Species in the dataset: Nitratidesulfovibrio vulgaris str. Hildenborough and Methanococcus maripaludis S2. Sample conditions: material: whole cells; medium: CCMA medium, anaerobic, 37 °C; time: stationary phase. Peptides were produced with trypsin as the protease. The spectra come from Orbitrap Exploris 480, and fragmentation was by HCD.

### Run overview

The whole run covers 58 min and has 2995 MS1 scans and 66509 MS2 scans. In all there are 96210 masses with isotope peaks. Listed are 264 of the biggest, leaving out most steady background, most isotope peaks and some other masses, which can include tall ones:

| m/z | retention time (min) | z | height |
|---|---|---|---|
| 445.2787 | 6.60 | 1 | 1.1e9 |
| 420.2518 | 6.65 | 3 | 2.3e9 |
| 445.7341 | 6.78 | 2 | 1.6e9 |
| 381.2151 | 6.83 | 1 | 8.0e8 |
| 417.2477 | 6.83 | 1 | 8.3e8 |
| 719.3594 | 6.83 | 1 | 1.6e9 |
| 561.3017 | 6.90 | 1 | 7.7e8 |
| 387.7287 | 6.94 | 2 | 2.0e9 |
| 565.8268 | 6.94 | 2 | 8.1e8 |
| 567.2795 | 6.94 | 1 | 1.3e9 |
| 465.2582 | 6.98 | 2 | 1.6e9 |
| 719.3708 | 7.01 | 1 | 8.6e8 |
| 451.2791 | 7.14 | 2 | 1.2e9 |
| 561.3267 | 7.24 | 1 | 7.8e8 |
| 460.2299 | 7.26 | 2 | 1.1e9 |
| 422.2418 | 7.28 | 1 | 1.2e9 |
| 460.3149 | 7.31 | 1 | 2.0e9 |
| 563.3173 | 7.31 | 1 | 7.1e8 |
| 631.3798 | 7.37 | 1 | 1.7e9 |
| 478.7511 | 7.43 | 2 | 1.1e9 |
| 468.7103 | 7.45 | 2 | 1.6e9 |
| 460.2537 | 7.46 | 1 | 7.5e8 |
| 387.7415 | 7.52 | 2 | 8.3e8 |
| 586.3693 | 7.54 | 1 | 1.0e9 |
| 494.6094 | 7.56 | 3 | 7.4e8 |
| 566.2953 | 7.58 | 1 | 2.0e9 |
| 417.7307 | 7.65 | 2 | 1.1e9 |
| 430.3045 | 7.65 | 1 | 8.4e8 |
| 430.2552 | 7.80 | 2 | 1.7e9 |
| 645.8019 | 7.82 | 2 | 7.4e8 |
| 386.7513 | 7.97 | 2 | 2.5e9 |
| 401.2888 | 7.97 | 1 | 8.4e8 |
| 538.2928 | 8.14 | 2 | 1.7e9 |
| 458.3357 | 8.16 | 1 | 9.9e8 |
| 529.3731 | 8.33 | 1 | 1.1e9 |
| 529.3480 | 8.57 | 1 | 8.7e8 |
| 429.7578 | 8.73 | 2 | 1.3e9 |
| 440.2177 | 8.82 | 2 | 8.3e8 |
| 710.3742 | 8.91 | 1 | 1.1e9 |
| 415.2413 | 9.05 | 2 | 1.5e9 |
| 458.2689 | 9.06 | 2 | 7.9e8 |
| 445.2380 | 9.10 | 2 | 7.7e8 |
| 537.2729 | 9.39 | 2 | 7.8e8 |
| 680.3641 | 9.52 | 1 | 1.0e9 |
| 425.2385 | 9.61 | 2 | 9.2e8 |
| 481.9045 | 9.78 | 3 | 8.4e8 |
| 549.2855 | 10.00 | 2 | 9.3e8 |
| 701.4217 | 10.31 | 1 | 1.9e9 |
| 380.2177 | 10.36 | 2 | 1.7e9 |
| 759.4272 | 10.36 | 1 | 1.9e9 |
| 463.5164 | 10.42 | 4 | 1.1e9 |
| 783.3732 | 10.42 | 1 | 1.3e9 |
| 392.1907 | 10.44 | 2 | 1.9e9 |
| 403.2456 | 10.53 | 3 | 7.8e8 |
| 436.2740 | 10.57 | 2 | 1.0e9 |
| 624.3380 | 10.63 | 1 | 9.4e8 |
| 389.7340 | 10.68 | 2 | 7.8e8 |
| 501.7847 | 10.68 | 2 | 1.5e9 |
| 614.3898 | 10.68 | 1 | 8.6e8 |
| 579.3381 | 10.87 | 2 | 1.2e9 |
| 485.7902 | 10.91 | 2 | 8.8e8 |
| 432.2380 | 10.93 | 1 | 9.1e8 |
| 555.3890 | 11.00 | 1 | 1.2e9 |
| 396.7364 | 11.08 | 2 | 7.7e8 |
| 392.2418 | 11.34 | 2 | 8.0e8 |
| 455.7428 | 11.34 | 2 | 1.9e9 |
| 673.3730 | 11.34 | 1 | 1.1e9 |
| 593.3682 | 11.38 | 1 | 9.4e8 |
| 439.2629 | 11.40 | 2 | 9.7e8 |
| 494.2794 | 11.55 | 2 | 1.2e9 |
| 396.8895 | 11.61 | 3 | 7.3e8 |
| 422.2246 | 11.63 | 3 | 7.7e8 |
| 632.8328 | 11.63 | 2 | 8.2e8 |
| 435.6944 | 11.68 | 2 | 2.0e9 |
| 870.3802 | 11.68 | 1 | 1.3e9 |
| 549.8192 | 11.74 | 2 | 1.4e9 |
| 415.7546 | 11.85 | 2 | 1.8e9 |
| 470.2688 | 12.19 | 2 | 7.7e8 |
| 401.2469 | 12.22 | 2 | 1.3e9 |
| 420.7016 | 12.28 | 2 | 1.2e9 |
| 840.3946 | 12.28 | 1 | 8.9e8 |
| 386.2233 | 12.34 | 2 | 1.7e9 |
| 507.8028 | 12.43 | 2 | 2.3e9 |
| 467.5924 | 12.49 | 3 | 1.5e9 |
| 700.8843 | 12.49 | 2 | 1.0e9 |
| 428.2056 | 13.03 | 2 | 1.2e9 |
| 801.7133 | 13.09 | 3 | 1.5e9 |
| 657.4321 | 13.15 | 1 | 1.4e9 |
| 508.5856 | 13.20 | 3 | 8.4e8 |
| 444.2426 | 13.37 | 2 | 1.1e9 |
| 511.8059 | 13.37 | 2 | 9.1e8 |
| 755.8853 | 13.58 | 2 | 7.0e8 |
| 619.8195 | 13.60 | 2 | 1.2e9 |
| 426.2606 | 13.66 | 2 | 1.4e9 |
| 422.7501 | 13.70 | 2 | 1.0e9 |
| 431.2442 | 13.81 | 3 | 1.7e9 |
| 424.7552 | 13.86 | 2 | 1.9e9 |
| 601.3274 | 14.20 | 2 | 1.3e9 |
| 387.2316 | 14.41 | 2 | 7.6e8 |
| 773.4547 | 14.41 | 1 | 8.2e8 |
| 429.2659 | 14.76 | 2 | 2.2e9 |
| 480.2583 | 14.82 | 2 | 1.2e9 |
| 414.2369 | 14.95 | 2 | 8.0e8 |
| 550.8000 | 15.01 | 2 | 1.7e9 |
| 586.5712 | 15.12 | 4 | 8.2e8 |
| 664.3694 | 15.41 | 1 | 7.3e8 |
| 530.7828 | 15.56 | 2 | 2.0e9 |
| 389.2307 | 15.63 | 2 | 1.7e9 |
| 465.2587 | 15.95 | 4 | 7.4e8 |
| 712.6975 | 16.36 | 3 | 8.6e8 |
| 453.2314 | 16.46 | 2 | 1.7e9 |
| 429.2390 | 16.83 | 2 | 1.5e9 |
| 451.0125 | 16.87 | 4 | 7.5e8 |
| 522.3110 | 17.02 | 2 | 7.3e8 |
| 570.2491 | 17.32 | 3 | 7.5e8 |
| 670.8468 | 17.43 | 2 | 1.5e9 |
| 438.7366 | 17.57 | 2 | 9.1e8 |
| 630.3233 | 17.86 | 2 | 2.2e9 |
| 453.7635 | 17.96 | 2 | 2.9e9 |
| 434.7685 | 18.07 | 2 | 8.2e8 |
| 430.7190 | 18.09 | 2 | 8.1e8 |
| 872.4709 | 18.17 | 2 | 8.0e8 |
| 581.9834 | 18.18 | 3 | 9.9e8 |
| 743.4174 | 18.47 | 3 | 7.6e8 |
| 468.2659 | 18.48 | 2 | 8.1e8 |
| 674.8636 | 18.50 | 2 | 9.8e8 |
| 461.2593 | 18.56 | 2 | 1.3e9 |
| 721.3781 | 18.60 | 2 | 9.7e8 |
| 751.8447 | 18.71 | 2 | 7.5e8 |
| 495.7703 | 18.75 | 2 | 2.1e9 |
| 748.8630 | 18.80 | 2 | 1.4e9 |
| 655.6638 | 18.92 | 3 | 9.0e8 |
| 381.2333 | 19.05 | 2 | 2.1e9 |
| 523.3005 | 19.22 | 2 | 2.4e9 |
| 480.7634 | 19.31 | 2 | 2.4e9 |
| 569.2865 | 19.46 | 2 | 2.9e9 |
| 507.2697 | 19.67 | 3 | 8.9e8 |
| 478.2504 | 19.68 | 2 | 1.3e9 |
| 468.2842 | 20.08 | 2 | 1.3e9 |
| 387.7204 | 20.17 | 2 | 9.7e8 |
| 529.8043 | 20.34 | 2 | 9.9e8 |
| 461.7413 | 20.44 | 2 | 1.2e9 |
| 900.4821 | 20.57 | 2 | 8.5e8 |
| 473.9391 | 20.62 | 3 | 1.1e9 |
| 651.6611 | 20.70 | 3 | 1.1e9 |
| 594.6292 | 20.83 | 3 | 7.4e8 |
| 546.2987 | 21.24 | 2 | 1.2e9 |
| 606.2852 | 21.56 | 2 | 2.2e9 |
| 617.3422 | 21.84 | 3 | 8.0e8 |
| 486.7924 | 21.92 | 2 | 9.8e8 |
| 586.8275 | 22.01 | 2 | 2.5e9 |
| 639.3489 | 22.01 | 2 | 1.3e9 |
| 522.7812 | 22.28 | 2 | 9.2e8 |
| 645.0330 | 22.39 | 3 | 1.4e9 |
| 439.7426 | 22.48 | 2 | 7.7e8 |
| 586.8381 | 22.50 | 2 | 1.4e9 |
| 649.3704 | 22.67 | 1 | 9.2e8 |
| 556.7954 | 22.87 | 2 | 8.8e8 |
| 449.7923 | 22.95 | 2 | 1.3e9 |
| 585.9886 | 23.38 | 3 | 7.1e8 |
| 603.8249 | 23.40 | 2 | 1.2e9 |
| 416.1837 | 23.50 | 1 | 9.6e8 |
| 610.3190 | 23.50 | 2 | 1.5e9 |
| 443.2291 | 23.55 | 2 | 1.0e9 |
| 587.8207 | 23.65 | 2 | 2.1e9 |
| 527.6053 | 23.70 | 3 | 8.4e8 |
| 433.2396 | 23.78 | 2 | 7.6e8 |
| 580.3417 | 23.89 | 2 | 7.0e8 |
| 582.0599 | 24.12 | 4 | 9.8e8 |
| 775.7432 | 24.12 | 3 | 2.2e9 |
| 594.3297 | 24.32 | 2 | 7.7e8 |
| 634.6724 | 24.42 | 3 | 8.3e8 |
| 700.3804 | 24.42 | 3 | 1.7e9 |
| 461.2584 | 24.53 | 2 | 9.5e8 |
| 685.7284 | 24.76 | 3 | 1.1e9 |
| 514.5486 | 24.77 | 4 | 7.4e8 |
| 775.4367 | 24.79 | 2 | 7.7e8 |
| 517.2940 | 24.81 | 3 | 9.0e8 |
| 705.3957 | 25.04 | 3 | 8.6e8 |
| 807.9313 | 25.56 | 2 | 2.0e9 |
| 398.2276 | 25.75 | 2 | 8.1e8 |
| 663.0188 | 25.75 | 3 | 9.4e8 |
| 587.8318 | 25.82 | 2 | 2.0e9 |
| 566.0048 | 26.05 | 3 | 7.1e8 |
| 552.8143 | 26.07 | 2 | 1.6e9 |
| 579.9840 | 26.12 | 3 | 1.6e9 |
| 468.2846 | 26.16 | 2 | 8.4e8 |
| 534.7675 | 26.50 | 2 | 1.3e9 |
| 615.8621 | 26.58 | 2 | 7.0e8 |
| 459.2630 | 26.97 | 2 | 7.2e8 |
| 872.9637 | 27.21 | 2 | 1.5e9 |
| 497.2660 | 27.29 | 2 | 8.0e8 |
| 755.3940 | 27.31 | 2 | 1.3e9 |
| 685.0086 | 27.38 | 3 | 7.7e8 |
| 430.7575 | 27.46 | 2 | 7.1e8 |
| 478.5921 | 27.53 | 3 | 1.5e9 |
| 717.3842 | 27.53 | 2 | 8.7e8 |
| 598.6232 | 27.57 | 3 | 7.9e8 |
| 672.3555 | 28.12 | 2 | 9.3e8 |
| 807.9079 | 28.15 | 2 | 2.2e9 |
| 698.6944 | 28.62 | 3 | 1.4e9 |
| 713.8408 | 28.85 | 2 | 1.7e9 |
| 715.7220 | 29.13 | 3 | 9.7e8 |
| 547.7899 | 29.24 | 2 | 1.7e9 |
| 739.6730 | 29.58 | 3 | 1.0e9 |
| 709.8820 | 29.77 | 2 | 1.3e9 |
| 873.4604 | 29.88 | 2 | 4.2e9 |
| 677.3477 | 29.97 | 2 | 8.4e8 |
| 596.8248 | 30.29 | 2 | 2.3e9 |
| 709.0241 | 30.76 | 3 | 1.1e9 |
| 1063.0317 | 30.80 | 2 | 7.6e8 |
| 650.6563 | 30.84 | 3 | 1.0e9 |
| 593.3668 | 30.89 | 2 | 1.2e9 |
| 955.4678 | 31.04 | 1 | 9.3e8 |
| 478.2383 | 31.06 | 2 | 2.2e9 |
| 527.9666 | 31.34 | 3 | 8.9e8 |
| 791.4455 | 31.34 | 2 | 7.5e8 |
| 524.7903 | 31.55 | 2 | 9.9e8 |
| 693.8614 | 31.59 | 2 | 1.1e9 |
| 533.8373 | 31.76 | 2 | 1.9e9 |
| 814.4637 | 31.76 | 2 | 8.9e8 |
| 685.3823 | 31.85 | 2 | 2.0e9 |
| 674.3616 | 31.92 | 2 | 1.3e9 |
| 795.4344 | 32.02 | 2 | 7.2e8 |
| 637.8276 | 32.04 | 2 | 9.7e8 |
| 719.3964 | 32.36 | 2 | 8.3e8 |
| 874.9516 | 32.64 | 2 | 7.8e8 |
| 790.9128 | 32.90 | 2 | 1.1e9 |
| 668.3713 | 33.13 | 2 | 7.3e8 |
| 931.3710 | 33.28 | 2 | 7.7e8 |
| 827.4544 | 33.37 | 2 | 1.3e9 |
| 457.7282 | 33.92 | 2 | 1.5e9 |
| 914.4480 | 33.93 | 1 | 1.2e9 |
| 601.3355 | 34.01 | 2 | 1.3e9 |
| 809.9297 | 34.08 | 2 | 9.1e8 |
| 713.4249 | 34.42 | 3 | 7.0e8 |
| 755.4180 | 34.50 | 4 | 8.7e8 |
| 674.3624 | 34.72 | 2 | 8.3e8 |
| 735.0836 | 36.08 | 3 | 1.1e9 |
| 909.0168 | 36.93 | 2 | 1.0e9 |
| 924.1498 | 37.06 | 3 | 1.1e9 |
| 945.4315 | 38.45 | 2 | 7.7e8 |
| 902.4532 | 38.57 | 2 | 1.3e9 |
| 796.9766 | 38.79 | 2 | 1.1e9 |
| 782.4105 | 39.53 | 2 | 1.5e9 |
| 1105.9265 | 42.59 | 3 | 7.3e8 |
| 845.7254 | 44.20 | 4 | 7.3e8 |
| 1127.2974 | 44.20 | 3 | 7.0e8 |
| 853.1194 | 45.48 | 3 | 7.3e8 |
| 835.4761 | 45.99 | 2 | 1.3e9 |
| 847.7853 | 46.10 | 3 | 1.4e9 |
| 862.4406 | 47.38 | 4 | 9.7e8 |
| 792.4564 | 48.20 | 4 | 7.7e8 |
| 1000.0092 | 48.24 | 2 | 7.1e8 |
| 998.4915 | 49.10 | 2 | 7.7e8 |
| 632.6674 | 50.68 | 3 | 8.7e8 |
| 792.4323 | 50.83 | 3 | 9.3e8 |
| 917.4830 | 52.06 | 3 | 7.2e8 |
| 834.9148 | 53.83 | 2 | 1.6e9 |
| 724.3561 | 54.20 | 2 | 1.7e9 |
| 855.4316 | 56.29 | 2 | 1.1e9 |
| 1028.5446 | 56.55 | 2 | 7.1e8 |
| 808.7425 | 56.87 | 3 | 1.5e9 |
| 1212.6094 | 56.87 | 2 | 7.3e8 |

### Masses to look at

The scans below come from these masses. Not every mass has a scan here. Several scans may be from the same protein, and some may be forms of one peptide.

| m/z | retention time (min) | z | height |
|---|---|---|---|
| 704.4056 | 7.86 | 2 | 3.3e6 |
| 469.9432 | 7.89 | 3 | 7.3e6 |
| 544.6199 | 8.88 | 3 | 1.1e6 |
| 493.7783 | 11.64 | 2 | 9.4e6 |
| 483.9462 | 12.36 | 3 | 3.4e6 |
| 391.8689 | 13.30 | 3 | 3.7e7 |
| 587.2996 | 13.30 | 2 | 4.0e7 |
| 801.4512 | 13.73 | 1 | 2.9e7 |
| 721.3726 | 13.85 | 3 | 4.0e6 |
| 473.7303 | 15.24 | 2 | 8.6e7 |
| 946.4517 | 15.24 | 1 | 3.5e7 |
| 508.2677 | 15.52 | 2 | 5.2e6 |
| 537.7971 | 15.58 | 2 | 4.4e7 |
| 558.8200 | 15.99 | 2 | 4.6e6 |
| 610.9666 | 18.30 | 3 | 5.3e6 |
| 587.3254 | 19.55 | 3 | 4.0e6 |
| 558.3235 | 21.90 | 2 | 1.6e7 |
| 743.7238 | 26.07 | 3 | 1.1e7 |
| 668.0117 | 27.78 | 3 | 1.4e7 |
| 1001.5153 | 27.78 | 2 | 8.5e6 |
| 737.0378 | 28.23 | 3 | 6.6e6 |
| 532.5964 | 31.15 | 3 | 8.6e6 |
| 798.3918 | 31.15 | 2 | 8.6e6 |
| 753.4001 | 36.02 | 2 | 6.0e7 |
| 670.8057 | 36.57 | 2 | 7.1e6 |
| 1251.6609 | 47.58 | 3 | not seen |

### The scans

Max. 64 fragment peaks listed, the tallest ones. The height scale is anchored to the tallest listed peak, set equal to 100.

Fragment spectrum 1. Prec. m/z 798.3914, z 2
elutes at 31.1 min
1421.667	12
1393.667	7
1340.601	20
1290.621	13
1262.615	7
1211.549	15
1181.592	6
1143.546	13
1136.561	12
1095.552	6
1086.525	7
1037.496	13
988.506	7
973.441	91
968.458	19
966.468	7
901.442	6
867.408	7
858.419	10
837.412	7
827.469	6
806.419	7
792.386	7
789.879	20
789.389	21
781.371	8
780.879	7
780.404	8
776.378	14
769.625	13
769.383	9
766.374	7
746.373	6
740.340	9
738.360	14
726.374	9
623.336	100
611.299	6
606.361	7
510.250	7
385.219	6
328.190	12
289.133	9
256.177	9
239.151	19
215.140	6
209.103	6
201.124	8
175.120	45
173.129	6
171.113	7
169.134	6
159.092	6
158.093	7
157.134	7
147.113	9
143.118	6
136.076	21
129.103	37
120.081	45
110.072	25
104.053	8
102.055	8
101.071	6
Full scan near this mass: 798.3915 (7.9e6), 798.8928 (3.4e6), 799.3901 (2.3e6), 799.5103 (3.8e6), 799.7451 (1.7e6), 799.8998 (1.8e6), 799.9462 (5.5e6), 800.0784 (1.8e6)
Matched peaks: imm. E at 102.055, imm. M at 104.053, imm. F at 120.081, int. LG-CO at 143.118, y1-NH3 at 158.093, imm. W at 159.092, int. LG at 171.113, y1 at 175.120, b2-NH3 at 239.151, b2 at 256.177, y2-NH3 at 289.133, b3 at 385.219, y4 at 510.250, b5-NH3 at 611.299, y5 at 623.336, y6 at 738.360, y12-NH3++ at 740.340, precursor-H2O++ at 789.389, precursor-NH3++ at 789.879, b7 at 858.419, y7 at 867.408, y8 at 968.458, b8 at 973.441, b9 at 1086.525, b10 at 1143.546, y10 at 1211.549, a11 at 1262.615, b11 at 1290.621, y11 at 1340.601, a12 at 1393.667, b12 at 1421.667
Possible sequences:
1. VREGWTEDLGFMR (99%)
Protein: GTPase Era (era, Q72G11, Nitratidesulfovibrio vulgaris)

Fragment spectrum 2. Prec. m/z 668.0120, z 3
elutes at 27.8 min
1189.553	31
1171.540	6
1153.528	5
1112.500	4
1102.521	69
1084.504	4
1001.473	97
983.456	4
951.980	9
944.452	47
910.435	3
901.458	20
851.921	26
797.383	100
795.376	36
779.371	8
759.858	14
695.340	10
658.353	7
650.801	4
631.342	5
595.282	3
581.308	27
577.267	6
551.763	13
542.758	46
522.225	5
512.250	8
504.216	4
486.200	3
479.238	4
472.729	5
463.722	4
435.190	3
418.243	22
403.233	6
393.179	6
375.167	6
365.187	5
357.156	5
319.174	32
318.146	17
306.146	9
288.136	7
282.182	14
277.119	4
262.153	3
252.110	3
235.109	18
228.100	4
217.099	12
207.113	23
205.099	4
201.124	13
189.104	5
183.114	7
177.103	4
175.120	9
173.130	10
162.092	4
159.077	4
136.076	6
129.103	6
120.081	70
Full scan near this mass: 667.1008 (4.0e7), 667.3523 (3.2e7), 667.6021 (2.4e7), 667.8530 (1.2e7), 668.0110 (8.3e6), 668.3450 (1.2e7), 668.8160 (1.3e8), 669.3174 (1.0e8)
Matched peaks: a2 at 173.130, y1 at 175.120, b2-H2O at 183.114, b2 at 201.124, b3-H2O at 282.182, y3 at 403.233, y5 at 631.342, y12++ at 695.340, y13++ at 759.858, y14++ at 795.376, y15++ at 851.921, y16++ at 901.458, y17++ at 951.980
Possible sequences:
1. VTVLAESAERAEDIDIDR (99%)
Protein: ATP synthase epsilon chain (atpC, Q72E05, Nitratidesulfovibrio vulgaris)
Looks chimeric with: FSTGFESYVGSR (2+), giving b2 at 235.109, y2 at 262.153, y3 at 319.174, b4 at 393.179, y4 at 418.243, y5 at 581.308, y7 at 797.383, y8 at 944.452, y9 at 1001.473, y10 at 1102.521, y11 at 1189.553

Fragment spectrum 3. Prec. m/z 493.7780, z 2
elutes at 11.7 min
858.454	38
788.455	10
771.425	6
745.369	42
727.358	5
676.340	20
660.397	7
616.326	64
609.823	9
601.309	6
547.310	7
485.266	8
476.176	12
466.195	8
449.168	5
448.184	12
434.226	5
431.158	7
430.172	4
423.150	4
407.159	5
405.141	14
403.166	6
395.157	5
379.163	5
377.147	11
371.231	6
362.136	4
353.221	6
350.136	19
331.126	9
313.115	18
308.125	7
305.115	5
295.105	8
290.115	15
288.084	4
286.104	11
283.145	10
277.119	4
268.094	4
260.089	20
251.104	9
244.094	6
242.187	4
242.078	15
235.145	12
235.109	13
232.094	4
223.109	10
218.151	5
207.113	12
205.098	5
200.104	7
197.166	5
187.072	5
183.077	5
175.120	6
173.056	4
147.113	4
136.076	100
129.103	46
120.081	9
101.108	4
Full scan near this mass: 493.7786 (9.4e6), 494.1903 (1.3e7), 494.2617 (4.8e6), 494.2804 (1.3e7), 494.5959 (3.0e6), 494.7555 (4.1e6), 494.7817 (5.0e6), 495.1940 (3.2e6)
Matched peaks: a1 at 101.108, y1 at 175.120, b2 at 242.187, b3-H2O at 353.221, b3 at 371.231, precursor-NH3++ at 485.266, y5 at 616.326, y6-H2O at 727.358, y6 at 745.369, y7 at 858.454
Possible sequences:
1. KLEPVNMR (99%)
Protein: Chromosome partition protein Smc (smc1, Q6LXF4, Methanococcus maripaludis)
Looks chimeric with: AQQIITDAK (2+), giving y1 at 147.113, b2 at 200.104, y2 at 218.151, y4 at 434.226, y5 at 547.310, y6 at 660.397, y7 at 788.455

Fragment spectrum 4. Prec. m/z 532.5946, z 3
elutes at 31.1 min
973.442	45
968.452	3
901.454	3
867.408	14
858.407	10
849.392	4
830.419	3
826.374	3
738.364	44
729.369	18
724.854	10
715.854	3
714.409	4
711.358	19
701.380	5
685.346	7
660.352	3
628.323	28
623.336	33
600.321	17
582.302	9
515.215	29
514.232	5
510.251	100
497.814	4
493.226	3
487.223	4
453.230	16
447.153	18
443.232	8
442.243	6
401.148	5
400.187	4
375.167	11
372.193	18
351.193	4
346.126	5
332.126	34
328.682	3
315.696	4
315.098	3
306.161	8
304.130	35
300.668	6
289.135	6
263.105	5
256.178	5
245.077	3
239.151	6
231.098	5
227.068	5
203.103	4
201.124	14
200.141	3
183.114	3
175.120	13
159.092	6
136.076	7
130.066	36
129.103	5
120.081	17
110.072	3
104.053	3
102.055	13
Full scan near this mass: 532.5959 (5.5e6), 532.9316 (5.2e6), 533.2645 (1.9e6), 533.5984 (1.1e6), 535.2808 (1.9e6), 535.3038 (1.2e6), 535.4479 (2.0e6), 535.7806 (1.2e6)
The same neutral mass as scan 1, in a different charge state and at about the same time. The peaks in common include scan 1's b7, b8, y1, y4, y5, y6, y7 and y8.
Matched peaks: imm. E at 102.055, imm. M at 104.053, imm. F at 120.081, imm. W at 159.092, y1 at 175.120, int. TE-CO at 203.103, int. ED-H2O at 227.068, int. TE at 231.098, b2-NH3 at 239.151, int. ED at 245.077, b2 at 256.178, y2-NH3 at 289.135, y2 at 306.161, int. TED at 346.126, b4 at 442.243, y3 at 453.230, b8++ at 487.223, y4-NH3 at 493.226, y4 at 510.251, y5 at 623.336, b5 at 628.323, a6 at 701.380, b6-H2O at 711.358, b6 at 729.369, y6 at 738.364, a7 at 830.419, y7-H2O at 849.392, b7 at 858.407, y7 at 867.408, y8 at 968.452, b8 at 973.442
Possible sequences:
1. VREGWTEDLGFMR (99%)
Protein: GTPase Era (era, Q72G11, Nitratidesulfovibrio vulgaris)

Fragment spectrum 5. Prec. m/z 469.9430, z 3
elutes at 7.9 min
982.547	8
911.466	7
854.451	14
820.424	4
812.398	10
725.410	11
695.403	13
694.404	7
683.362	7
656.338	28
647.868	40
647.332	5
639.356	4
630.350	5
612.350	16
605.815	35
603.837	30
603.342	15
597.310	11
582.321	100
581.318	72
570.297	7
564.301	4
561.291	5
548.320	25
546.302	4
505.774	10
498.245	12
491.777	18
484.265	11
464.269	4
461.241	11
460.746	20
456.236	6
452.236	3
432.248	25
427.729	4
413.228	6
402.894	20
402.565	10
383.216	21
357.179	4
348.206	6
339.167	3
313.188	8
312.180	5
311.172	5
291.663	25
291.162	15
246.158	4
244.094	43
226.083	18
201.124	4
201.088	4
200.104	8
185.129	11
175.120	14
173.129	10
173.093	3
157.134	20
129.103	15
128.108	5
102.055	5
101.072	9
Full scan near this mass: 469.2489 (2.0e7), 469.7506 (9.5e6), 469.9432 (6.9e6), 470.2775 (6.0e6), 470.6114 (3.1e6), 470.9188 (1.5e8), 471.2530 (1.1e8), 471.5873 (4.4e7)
Matched peaks: imm. Q at 101.072, imm. E at 102.055, a2 at 157.134, y1 at 175.120, b2 at 185.129, y2 at 246.158, b3 at 313.188, y3 at 383.216, y7++ at 427.729, y11+++ at 432.248, precursor-NH3+++ at 464.269, y8++ at 491.777, y4 at 498.245, y9++ at 548.320, y5 at 597.310, y10-H2O++ at 603.342, y10-NH3++ at 603.837, y10++ at 612.350, y11-NH3++ at 639.356, y11++ at 647.868, y6 at 725.410, y7 at 854.451, y8 at 982.547
Possible sequences:
1. LAQIKEKVDHAR (99%)
Protein: ATP synthase epsilon chain (atpC, Q72E05, Nitratidesulfovibrio vulgaris)
Looks chimeric with: ENLPATHR (2+), giving b2 at 244.094, y2 at 312.180, b3 at 357.179, y3 at 413.228, y4 at 484.265, y5 at 581.318, y6 at 694.404

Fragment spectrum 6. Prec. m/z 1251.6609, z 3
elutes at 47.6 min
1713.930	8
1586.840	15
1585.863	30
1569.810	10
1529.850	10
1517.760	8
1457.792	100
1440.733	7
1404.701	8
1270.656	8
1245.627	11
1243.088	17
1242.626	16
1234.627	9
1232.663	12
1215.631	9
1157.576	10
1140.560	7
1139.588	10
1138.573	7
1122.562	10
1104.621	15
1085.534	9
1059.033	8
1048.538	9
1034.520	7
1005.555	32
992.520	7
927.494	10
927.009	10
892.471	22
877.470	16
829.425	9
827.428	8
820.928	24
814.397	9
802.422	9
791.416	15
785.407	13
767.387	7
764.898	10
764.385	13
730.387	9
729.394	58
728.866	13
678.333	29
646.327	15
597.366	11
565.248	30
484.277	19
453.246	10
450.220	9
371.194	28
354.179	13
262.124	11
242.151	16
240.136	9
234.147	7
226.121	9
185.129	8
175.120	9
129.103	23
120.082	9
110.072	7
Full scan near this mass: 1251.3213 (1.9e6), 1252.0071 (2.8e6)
Matched peaks: none made
Possible sequences: none found

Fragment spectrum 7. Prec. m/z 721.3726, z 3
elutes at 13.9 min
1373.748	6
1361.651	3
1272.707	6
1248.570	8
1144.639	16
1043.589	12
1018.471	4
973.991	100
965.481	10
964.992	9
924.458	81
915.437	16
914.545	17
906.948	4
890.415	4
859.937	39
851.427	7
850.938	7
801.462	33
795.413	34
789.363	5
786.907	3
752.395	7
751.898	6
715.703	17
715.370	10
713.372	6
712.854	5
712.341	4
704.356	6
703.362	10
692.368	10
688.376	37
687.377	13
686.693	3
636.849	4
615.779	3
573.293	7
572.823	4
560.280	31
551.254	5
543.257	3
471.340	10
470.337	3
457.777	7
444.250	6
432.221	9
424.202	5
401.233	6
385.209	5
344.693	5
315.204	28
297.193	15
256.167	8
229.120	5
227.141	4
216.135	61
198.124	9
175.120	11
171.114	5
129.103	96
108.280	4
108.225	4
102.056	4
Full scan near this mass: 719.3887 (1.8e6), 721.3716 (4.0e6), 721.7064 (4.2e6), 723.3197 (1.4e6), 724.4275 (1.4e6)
Matched peaks: imm. E at 102.056, y1 at 175.120, b2-H2O at 198.124, b2 at 216.135, int. VE at 229.120, b3-H2O at 297.193, b3 at 315.204, y5++ at 344.693, y6++ at 401.233, y3 at 432.221, b4 at 444.250, y7++ at 457.777, y4-NH3 at 543.257, b10-H2O++ at 551.254, y4 at 560.280, y9++ at 572.823, b5 at 573.293, b11-H2O++ at 615.779, y10++ at 636.849, y11++ at 687.377, y5 at 688.376, precursor-H2O+++ at 715.370, precursor-NH3+++ at 715.703, y12++ at 751.898, y12++ M+1 at 752.395, y13-NH3++ at 786.907, b7 at 789.363, y13++ at 795.413, y6 at 801.462, y14-H2O++ at 850.938, y14-NH3++ at 851.427, y14++ at 859.937, b8 at 890.415, y7 at 914.545, y15++ at 924.458, y16-H2O++ at 964.992, y16-NH3++ at 965.481, y16++ at 973.991, b9 at 1018.471, y8 at 1043.589, y9 at 1144.639, b11 at 1248.570, y10 at 1272.707, b12 at 1361.651, y11 at 1373.748
Possible sequences:
1. SKVEESETQTEILKQQER (99%)
Protein: Chromosome partition protein Smc (smc1, Q6LXF4, Methanococcus maripaludis)

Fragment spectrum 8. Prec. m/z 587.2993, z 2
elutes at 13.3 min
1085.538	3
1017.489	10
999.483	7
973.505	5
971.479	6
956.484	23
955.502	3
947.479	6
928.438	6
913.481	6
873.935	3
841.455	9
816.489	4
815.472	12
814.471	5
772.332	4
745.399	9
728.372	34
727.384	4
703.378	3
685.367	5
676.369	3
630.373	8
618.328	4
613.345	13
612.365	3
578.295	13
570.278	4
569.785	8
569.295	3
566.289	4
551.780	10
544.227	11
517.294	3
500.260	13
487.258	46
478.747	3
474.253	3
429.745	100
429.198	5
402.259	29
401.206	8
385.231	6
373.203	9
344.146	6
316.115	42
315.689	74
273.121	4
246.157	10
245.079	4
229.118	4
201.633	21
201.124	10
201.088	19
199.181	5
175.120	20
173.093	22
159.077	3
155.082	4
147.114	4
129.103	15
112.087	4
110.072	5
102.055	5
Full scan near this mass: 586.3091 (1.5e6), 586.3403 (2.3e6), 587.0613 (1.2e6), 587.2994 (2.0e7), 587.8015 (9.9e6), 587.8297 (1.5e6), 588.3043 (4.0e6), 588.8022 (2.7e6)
Matched peaks: imm. E at 102.055, imm. R-NH3 at 112.087, a2 at 173.093, y1 at 175.120, b2 at 201.088, int. DI-CO at 201.124, int. DI at 229.118, int. ED at 245.079, y2 at 246.157, y5++ at 315.689, b3 at 316.115, int. DID at 344.146, y6++ at 373.203, y3-NH3 at 385.231, a4 at 401.206, y3 at 402.259, b4 at 429.198, y7++ at 429.745, y8-NH3++ at 478.747, y8++ at 487.258, y4-NH3 at 500.260, b5 at 544.227, y9++ at 551.780, precursor-H2O++ at 578.295, y5-H2O at 612.365, y5-NH3 at 613.345, y5 at 630.373, y6-H2O at 727.384, y6-NH3 at 728.372, y6 at 745.399, b7 at 772.332, y7-NH3 at 841.455, b8 at 928.438, y8-H2O at 955.502, y8-NH3 at 956.484, a9 at 971.479, y8 at 973.505, b9 at 999.483
Possible sequences:
1. AEDIDIDRAR (99%)
Protein: ATP synthase epsilon chain (atpC, Q72E05, Nitratidesulfovibrio vulgaris)

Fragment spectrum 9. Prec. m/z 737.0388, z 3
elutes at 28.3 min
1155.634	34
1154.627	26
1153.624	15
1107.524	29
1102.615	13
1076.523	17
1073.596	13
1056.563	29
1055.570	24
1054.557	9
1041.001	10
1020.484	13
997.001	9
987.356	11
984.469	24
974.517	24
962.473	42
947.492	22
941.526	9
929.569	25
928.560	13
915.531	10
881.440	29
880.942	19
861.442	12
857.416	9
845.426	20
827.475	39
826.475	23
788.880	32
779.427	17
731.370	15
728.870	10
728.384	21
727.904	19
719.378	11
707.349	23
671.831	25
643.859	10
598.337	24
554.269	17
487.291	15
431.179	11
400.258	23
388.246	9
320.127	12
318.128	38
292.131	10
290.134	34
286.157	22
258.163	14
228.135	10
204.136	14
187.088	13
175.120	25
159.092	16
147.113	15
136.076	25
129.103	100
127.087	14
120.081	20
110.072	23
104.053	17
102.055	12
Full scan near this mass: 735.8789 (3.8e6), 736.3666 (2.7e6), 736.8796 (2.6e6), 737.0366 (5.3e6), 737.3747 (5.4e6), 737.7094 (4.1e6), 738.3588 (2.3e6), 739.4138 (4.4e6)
Matched peaks: imm. E at 102.055, imm. Y at 136.076, y1 at 175.120, precursor-NH3+++ at 731.370, b7 at 857.416, y8 at 947.492, y16++ at 984.469, b8 at 1020.484, y17++ at 1041.001, y9 at 1076.523
Possible sequences:
1. KLEEELDYLEGSKEELER (90%)
2. VWYALYAPSGNGQPTTDGRR (5%)
Protein: Chromosome partition protein Smc (smc1, Q6LXF4, Methanococcus maripaludis)
Looks chimeric with: MWVNNPELSPVGK (2+), giving y1 at 147.113, y2 at 204.136, b2 at 318.128, y4 at 400.258, y5 at 487.291, y10 at 1054.557, y11 at 1153.624

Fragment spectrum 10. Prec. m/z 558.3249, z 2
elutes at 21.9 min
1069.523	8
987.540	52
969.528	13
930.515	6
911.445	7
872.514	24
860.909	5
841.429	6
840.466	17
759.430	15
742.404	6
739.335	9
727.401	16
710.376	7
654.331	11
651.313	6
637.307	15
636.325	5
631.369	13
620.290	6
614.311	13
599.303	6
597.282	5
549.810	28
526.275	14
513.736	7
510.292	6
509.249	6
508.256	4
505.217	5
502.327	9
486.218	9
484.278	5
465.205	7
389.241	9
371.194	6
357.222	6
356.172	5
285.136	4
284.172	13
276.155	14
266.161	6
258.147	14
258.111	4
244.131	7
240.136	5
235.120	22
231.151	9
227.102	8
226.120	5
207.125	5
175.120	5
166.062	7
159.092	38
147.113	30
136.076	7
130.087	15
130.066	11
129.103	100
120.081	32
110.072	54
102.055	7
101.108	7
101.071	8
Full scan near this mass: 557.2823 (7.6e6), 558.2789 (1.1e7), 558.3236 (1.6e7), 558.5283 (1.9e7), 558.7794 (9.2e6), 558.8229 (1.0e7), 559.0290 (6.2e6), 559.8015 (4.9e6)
Matched peaks: imm. Q at 101.071, a1 at 101.108, imm. E at 102.055, y1-H2O at 129.103, y1-NH3 at 130.087, y1 at 147.113, b2-H2O at 226.120, b2-NH3 at 227.102, b2 at 244.131, y2-H2O at 258.147, y2 at 276.155, int. IQE at 371.194, y3 at 389.241, int. IQEL at 484.278, int. DIQE at 486.218, y4 at 502.327, precursor-NH3++ at 549.810, b5 at 614.311, y5 at 631.369, b6-NH3 at 710.376, b6 at 727.401, y6-NH3 at 742.404, y6 at 759.430, y7 at 872.514, b8 at 969.528, y8 at 987.540
Possible sequences:
1. KDIQELLEK (99%)
Protein: GTPase Era (era, Q72G11, Nitratidesulfovibrio vulgaris)

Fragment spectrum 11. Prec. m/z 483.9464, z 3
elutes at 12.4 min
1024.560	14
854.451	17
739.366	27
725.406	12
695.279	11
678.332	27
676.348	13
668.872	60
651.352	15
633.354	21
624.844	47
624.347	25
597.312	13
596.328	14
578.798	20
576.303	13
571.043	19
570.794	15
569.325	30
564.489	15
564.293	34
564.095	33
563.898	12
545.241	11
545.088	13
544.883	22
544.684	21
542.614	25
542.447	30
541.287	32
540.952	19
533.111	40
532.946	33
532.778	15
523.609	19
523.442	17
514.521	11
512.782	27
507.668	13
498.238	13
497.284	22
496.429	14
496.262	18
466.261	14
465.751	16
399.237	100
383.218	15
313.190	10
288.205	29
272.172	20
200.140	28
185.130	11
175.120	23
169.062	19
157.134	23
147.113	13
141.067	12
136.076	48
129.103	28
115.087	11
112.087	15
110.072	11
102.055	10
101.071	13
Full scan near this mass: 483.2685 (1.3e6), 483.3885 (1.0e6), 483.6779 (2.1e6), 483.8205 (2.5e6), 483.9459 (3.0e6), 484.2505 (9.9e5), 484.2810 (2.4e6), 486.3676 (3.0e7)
Compared with scan 5, this peptide measures about 42.01 Da heavier. Recurring here: scan 5's b2, b3, y1, y3, y5 and y7. Shifted by that mass, divided by the ion's charge: that scan's y8 to 1024.560, y8++ to 512.782, y9++ to 569.325, y10++ to 633.354, y11++ to 668.872.
Matched peaks: imm. Q at 101.071, imm. E at 102.055, imm. H at 110.072, imm. R-NH3 at 112.087, a2 at 157.134, y1 at 175.120, b2 at 185.130, b3 at 313.190, y3 at 383.218, y8++ at 512.782, y9++ at 569.325, y5 at 597.312, y10-H2O++ at 624.347, y10-NH3++ at 624.844, y10++ at 633.354, y11++ at 668.872, y7 at 854.451, y8 at 1024.560
Possible sequences:
1. LAQIK[Acetyl]EKVDHAR (99%)
Protein: ATP synthase epsilon chain (atpC, Q72E05, Nitratidesulfovibrio vulgaris)

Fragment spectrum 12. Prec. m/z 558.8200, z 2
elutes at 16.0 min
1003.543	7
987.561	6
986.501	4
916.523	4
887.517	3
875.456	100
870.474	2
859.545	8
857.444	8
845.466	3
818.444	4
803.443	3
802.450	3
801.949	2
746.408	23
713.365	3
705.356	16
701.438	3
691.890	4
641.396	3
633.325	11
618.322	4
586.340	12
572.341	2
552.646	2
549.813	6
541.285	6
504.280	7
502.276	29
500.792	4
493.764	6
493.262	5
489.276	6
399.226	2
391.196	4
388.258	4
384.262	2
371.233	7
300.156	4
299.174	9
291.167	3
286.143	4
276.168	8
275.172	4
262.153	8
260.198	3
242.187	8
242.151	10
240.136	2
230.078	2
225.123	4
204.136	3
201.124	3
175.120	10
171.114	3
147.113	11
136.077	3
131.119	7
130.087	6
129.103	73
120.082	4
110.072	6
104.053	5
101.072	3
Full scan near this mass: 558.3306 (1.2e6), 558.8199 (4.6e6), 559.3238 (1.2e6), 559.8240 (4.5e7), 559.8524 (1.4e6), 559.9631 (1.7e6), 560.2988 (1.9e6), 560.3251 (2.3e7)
Matched peaks: y1 at 175.120, b2 at 242.187, y2 at 262.153, b3 at 371.233, y3 at 391.196, y8-NH3++ at 493.764, y8++ at 502.276, y4 at 504.280, precursor-H2O++ at 549.813, y5 at 633.325, y6 at 746.408, y7-H2O at 857.444, y7 at 875.456, y8 at 1003.543
Possible sequences:
1. IKELELESR (99%)
Protein: Chromosome partition protein Smc (smc1, Q6LXF4, Methanococcus maripaludis)

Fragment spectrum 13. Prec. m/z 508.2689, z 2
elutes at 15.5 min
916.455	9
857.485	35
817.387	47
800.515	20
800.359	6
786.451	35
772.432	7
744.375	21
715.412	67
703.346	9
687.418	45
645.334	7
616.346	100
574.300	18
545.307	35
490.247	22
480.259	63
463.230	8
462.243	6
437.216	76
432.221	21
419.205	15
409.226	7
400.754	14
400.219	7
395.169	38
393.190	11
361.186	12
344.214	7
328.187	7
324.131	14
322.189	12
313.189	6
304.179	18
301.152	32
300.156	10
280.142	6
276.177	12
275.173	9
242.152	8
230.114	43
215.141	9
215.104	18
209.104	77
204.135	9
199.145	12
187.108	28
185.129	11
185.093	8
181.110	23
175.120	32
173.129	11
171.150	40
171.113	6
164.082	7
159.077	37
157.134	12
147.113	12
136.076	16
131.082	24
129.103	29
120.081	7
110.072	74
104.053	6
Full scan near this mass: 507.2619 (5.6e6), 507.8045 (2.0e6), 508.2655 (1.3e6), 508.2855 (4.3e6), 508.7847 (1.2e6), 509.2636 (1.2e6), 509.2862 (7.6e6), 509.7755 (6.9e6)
Matched peaks: imm. M at 104.053, imm. H at 110.072, y1-H2O at 129.103, a2 at 131.082, y1 at 147.113, b2 at 159.077, y6 at 744.375
Possible sequences:
1. ASLSEIHMK (90%)
Protein: Chromosome partition protein Smc (smc1, Q6LXF4, Methanococcus maripaludis)
Looks chimeric with: SAAAVALAGER (2+), giving y1 at 175.120, b3 at 230.114, b4 at 301.152, y3 at 361.186, b5 at 400.219, y4 at 432.221, y5 at 545.307, y6 at 616.346, y7 at 715.412, y8 at 786.451, y9 at 857.485

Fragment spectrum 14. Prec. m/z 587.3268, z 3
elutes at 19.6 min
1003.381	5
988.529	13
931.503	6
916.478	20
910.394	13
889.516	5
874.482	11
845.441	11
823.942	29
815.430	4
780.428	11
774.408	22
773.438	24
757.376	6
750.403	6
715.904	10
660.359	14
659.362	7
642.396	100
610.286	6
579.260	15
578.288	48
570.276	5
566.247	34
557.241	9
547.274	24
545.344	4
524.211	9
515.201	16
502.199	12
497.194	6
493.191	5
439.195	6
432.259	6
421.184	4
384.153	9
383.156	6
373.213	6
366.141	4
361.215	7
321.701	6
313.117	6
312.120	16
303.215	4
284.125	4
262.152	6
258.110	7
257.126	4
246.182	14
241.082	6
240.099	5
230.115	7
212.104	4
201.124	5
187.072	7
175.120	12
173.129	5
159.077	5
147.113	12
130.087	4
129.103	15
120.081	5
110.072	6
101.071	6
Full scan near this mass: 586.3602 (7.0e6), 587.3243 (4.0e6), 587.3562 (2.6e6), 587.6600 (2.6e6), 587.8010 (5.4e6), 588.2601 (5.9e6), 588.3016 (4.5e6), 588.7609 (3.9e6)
Matched peaks: a2 at 173.129, y1 at 175.120, b2 at 201.124, y2 at 303.215, y3 at 432.259, y11++ at 659.362, y12++ at 715.904, y13++ at 780.428, y14-NH3++ at 815.430, y14++ at 823.942, y7 at 889.516
Possible sequences:
1. ISELNSNIKELSEKR (90%)
Protein: Chromosome partition protein Smc (smc1, Q6LXF4, Methanococcus maripaludis)
Looks chimeric with: ADGGTMPLAVSR (2+), giving b2 at 187.072, y2 at 262.152, y5 at 545.344, y6 at 642.396, y7 at 773.438, y8 at 874.482, y9 at 931.503, y10 at 988.529

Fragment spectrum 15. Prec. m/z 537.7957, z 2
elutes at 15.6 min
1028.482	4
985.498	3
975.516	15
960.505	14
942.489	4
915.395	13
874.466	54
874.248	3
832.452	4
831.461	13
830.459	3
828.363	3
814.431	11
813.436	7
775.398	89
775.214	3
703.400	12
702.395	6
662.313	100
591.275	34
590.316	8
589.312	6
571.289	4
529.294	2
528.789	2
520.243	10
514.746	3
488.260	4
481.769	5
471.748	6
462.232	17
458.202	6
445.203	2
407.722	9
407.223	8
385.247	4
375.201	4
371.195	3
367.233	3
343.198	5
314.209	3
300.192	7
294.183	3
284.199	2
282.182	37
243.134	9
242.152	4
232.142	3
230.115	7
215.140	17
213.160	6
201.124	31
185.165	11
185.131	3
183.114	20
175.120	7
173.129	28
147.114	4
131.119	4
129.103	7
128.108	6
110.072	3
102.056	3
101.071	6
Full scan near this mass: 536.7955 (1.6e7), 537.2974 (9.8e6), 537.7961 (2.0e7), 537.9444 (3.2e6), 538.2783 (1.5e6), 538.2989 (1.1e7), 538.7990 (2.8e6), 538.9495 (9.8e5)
Against scan 2, this peptide measures about 927.44 Da lighter. Shared peaks include that scan's b2 and y1. Shifted by that mass, divided by the ion's charge: scan 2's y17++ to 488.260 (y9++ here).
Matched peaks: imm. E at 102.056, a2 at 173.129, y1 at 175.120, b2-H2O at 183.114, int. LA at 185.131, int. VL-CO at 185.165, b2 at 201.124, int. VL at 213.160, b3-H2O at 282.182, int. VLA at 284.199, b3 at 300.192, int. TVL at 314.209, y3 at 375.201, int. TVLA at 385.247, y4-NH3 at 445.203, y4 at 462.232, y9++ at 488.260, precursor-H2O++ at 528.789, precursor-H2O++ M+1 at 529.294, y5 at 591.275, y6 at 662.313, y7 at 775.398, y8 at 874.466, y9 at 975.516
Possible sequences:
1. VTVLAESAER (99%)
Protein: ATP synthase epsilon chain (atpC, Q72E05, Nitratidesulfovibrio vulgaris)
Looks chimeric with: IEQLTGHFK (2+), giving y1 at 147.114, b2 at 243.134, y2 at 294.183, b3 at 371.195, y5 at 589.312, y6 at 702.395, y7 at 830.459

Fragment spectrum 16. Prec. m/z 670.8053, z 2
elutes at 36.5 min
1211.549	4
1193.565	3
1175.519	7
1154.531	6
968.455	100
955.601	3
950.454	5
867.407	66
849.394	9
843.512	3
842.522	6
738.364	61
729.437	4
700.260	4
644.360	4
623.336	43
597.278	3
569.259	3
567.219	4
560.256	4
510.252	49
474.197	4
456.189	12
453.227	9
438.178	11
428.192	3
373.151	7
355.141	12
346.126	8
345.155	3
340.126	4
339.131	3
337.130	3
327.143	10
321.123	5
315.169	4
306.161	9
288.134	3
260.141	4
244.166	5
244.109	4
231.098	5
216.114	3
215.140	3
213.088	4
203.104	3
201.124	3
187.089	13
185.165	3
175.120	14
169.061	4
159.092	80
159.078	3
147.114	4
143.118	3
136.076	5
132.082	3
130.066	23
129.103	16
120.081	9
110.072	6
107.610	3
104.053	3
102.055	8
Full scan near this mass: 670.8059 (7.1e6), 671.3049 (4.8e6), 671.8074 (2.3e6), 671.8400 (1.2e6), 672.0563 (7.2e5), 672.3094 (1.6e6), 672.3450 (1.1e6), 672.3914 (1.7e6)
Relative to scan 4, this peptide measures about 255.17 Da lighter. The peaks in common include that scan's y1, y2, y3, y4, y5, y6, y7 and y8. Moved by the same mass: scan 4's b5 to 373.151 (b3 here), b6 to 474.197 (b4 here).
Matched peaks: a1 at 102.055, imm. M at 104.053, imm. F at 120.081, a2 at 159.078, imm. W at 159.092, b2-H2O at 169.061, y1 at 175.120, int. TE-CO at 203.104, int. TE-H2O at 213.088, int. GW-CO at 216.114, int. TE at 231.098, int. GW at 244.109, int. WT-CO at 260.141, int. WT at 288.134, y2 at 306.161, a3 at 345.155, int. TED at 346.126, b3-H2O at 355.141, b3 at 373.151, y3 at 453.227, b4-H2O at 456.189, b4 at 474.197, y4 at 510.252, y9-NH3++ at 569.259, y10-H2O++ at 597.278, y5 at 623.336, b6-H2O at 700.260, y6 at 738.364, y7-H2O at 849.394, y7 at 867.407, y8 at 968.455, y9 at 1154.531, y10 at 1211.549
Possible sequences:
1. EGWTEDLGFMR (99%)
Protein: GTPase Era (era, Q72G11, Nitratidesulfovibrio vulgaris)

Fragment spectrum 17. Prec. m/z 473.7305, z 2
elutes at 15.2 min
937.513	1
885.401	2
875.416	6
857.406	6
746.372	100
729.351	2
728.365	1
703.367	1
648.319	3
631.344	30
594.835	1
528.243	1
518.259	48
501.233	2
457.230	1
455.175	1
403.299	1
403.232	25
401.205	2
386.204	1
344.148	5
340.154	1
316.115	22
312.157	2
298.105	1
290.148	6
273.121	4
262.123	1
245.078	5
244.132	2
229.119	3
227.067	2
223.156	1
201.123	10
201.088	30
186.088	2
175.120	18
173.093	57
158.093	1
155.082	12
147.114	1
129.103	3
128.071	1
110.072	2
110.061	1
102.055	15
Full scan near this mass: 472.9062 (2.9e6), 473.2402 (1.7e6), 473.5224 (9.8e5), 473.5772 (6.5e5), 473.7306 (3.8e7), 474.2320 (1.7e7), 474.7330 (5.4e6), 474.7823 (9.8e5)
Compared with scan 8, the neutral mass is about 227.14 Da lighter. Recurring here: scan 8's b2, b3 and y1. Shifted by that mass: scan 8's y5 to 403.232 (y3 here), y6 to 518.259 (y4 here), y8 to 746.372 (y6 here).
Matched peaks: imm. E at 102.055, y1-NH3 at 158.093, a2 at 173.093, y1 at 175.120, b2 at 201.088, int. DI-CO at 201.123, int. ED-H2O at 227.067, int. DI at 229.119, int. ED at 245.078, y2-NH3 at 273.121, y2 at 290.148, b3-H2O at 298.105, b3 at 316.115, int. DID at 344.148, y3-NH3 at 386.204, y3 at 403.232, int. DIDI at 457.230, y4-NH3 at 501.233, y4 at 518.259, y5 at 631.344, y6-H2O at 728.365, y6-NH3 at 729.351, y6 at 746.372, y7-H2O at 857.406, y7 at 875.416
Possible sequences:
1. AEDIDIDR (99%)
Protein: ATP synthase epsilon chain (atpC, Q72E05, Nitratidesulfovibrio vulgaris)

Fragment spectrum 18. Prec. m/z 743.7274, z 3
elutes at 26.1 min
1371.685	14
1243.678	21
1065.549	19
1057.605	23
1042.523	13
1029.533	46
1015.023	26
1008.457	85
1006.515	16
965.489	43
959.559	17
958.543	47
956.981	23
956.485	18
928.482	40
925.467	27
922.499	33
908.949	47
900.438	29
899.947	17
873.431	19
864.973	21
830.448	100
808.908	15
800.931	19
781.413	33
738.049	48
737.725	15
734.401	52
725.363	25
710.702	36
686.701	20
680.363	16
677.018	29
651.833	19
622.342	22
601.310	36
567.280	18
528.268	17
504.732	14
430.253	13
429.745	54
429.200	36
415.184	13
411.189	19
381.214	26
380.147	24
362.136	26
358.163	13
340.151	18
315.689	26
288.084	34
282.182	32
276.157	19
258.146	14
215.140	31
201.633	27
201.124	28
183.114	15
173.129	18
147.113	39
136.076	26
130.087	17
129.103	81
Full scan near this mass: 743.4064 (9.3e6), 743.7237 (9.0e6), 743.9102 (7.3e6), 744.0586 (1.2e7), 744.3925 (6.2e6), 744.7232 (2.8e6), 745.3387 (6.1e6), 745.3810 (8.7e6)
Against scan 2, this peptide measures about 227.15 Da heavier. Recurring here: scan 2's b2. Moved by the same mass, divided by the ion's charge: scan 2's y12++ to 808.908 (y14++ here), y13++ to 873.431 (y15++ here), y14++ to 908.949 (y16++ here), y15++ to 965.489 (y17++ here), y16++ to 1015.023 (y18++ here).
Matched peaks: a2 at 173.129, b2-H2O at 183.114, b2 at 201.124, y3++ at 201.633, b3-H2O at 282.182, y5++ at 315.689, int. EDI-H2O at 340.151, int. EDI at 358.163, int. AEDI at 429.200, y7++ at 429.745, y18+++ at 677.018, y19+++ at 710.702, precursor-H2O+++ at 737.725, precursor-NH3+++ at 738.049, y14++ at 808.908, y15++ at 873.431, y16-H2O++ at 899.947, y16-NH3++ at 900.438, y16++ at 908.949, y8-NH3 at 956.485, y17-NH3++ at 956.981, y17++ at 965.489, y18-NH3++ at 1006.515, y18++ at 1015.023, y19++ at 1065.549, b13 at 1371.685
Possible sequences:
1. VTVLAESAERAEDIDIDRAR (90%)
Protein: ATP synthase epsilon chain (atpC, Q72E05, Nitratidesulfovibrio vulgaris)

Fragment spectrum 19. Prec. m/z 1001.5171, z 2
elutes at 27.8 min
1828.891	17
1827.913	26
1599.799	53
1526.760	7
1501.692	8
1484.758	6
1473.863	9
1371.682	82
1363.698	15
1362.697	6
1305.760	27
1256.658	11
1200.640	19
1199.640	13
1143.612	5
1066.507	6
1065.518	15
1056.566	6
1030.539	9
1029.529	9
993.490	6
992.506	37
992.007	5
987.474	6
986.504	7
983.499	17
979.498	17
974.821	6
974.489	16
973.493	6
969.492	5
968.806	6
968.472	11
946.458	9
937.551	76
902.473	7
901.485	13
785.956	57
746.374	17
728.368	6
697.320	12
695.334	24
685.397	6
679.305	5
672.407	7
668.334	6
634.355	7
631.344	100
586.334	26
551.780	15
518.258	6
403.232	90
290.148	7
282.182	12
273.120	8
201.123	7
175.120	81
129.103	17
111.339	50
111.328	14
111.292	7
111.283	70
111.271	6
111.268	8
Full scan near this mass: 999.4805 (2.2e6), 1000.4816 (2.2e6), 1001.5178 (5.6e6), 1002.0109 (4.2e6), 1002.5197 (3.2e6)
The same neutral mass as scan 2, in a different charge state and at about the same time. Recurring here: that scan's b2, y1, y3, y5 and y12++.
Matched peaks: y1 at 175.120, b2 at 201.123, y2-NH3 at 273.120, b3-H2O at 282.182, y2 at 290.148, y3 at 403.232, y4 at 518.258, y9++ at 551.780, y5 at 631.344, y12++ at 695.334, y6-H2O at 728.368, y6 at 746.374, y8 at 946.458, precursor-H2O++ at 992.506, b10 at 1056.566, b12 at 1256.658, b13 at 1371.682, b14 at 1484.758, y13-NH3 at 1501.692, b15 at 1599.799, b17 at 1827.913
Possible sequences:
1. VTVLAESAERAEDIDIDR (99%)
Protein: ATP synthase epsilon chain (atpC, Q72E05, Nitratidesulfovibrio vulgaris)

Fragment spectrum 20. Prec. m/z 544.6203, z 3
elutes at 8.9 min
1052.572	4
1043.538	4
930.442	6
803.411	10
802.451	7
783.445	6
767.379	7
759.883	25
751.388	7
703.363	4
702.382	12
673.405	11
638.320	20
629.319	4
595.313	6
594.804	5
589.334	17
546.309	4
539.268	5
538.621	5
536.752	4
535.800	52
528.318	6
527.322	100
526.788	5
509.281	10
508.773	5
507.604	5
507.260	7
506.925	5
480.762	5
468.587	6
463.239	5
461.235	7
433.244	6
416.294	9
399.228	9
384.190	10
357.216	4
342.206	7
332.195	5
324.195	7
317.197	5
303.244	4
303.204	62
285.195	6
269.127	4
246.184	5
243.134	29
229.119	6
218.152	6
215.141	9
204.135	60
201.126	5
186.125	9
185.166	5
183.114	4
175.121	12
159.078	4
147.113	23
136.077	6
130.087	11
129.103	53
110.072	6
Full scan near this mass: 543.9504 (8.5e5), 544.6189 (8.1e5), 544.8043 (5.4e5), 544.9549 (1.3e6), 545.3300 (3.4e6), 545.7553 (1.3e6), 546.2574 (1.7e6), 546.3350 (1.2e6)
Matched peaks: imm. H at 110.072, y1-H2O at 129.103, y1-NH3 at 130.087, imm. Y at 136.077, y1 at 147.113, a2 at 201.126, y2 at 218.152, b2 at 229.119, y3 at 332.195, b3 at 357.216, b7++ at 384.190, y7++ at 433.244, y4 at 461.235, y13+++ at 506.925, y13+++ M+1 at 507.260, precursor-H2O+++ at 538.621, y5 at 589.334, y10++ at 594.804, y11-H2O++ at 629.319, y11++ at 638.320, y13++ at 759.883, b7 at 767.379, b8 at 930.442
Possible sequences:
1. LDKSHADYIKENAK (99%)
Protein: Chromosome partition protein Smc (smc1, Q6LXF4, Methanococcus maripaludis)

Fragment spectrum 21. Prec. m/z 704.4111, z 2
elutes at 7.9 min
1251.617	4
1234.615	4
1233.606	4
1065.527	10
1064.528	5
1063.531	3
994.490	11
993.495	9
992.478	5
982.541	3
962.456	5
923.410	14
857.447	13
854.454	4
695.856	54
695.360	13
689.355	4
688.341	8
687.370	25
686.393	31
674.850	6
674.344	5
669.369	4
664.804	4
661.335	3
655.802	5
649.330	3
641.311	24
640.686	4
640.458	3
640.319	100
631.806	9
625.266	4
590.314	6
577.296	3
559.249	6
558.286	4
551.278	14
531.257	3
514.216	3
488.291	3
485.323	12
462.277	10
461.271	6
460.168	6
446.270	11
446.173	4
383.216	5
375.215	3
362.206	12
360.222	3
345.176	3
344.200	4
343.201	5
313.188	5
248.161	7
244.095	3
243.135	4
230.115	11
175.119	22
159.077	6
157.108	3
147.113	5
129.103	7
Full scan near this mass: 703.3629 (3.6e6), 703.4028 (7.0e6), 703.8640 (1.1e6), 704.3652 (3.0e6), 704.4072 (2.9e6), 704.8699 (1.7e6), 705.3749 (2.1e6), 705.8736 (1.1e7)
Same neutral mass as scan 5, at another charge and at about the same time. Shared peaks include that scan's b3, y1, y3, y7 and y8.
Matched peaks: y1-H2O at 157.108, y1 at 175.119, b3 at 313.188, y3 at 383.216, y7 at 854.454, y8 at 982.541
Possible sequences:
1. LAQIKEKVDHAR (90%)
Protein: ATP synthase epsilon chain (atpC, Q72E05, Nitratidesulfovibrio vulgaris)

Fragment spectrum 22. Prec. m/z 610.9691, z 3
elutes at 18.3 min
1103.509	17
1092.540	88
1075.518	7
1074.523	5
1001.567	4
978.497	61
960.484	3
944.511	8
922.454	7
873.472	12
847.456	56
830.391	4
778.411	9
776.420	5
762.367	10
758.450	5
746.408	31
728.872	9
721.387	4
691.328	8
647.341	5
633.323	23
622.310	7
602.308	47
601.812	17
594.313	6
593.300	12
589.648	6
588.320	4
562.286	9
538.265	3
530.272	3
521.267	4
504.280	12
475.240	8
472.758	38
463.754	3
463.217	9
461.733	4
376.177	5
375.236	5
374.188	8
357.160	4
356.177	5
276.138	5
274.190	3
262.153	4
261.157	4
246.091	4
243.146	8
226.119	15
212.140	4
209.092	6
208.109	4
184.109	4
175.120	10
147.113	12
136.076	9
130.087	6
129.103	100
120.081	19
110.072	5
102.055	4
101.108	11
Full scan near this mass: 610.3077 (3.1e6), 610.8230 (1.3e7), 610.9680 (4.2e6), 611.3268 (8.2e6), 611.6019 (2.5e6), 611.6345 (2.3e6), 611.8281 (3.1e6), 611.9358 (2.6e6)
Matched peaks: imm. K at 101.108, imm. E at 102.055, imm. H at 110.072, imm. F at 120.081, y1-H2O at 129.103, y1-NH3 at 130.087, y1 at 147.113, y2 at 261.157, b3 at 376.177, b9++ at 461.733, y4 at 463.217, b4 at 475.240, y5 at 562.286, b5 at 622.310, y6 at 691.328, b6 at 721.387, y7 at 762.367, b9 at 922.454
Possible sequences:
1. THHVFVSGGFAEVSDNK (90%)
Protein: ATP synthase epsilon chain (atpC, Q72E05, Nitratidesulfovibrio vulgaris)
Looks chimeric with: KNMTLEELSR (2+), giving y1 at 175.120, b2 at 243.146, y2 at 262.153, b3 at 374.188, y3 at 375.236, y4 at 504.280, b5 at 588.320, y5 at 633.323, y6 at 746.408, y7 at 847.456, y8 at 978.497, y9 at 1092.540

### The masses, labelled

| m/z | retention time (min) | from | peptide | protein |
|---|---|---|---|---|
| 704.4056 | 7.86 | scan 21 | LAQIKEKVDHAR | atpC |
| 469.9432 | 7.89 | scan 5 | LAQIKEKVDHAR | atpC |
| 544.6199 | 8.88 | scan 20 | LDKSHADYIKENAK | smc1 |
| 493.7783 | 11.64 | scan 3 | KLEPVNMR | smc1 |
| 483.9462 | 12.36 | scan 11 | LAQIK[Acetyl]EKVDHAR | atpC |
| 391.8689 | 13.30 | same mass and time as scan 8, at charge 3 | AEDIDIDRAR | atpC |
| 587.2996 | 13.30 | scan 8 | AEDIDIDRAR | atpC |
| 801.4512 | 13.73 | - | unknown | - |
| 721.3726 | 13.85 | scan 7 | SKVEESETQTEILKQQER | smc1 |
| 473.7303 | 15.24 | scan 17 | AEDIDIDR | atpC |
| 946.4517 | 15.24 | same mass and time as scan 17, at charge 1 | AEDIDIDR | atpC |
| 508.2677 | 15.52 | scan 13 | ASLSEIHMK | smc1 |
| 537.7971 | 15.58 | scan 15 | VTVLAESAER | atpC |
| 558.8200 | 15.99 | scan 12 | IKELELESR | smc1 |
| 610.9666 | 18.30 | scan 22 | THHVFVSGGFAEVSDNK | atpC |
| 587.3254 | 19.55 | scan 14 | ISELNSNIKELSEKR | smc1 |
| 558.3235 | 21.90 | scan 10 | KDIQELLEK | era |
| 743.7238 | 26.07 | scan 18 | VTVLAESAERAEDIDIDRAR | atpC |
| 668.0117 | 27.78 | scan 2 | VTVLAESAERAEDIDIDR | atpC |
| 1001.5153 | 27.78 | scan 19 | VTVLAESAERAEDIDIDR | atpC |
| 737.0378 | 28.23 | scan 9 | KLEEELDYLEGSKEELER | smc1 |
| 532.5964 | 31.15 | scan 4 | VREGWTEDLGFMR | era |
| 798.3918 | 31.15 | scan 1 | VREGWTEDLGFMR | era |
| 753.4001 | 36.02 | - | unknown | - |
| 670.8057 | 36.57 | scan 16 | EGWTEDLGFMR | era |
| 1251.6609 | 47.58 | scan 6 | unknown | - |

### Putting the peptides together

- Scans 1, 4, 10 and 16: 3 peptides of GTPase Era (era, Q72G11, Nitratidesulfovibrio vulgaris). These scans cover residues 270-278 and 288-300 of its 308 residues.
- Scans 2, 5, 8, 11, 15, 17, 18, 19, 21 and 22: 7 peptides of ATP synthase epsilon chain (atpC, Q72E05, Nitratidesulfovibrio vulgaris). These scans cover residues 59-95 and 105-116 of its 134 residues.
- Scans 3, 7, 9, 12, 13, 14 and 20: 7 peptides of Chromosome partition protein Smc (smc1, Q6LXF4, Methanococcus maripaludis). These scans cover residues 2-10, 391-408, 501-514, 756-782, 853-867 and 996-1003 of its 1189 residues.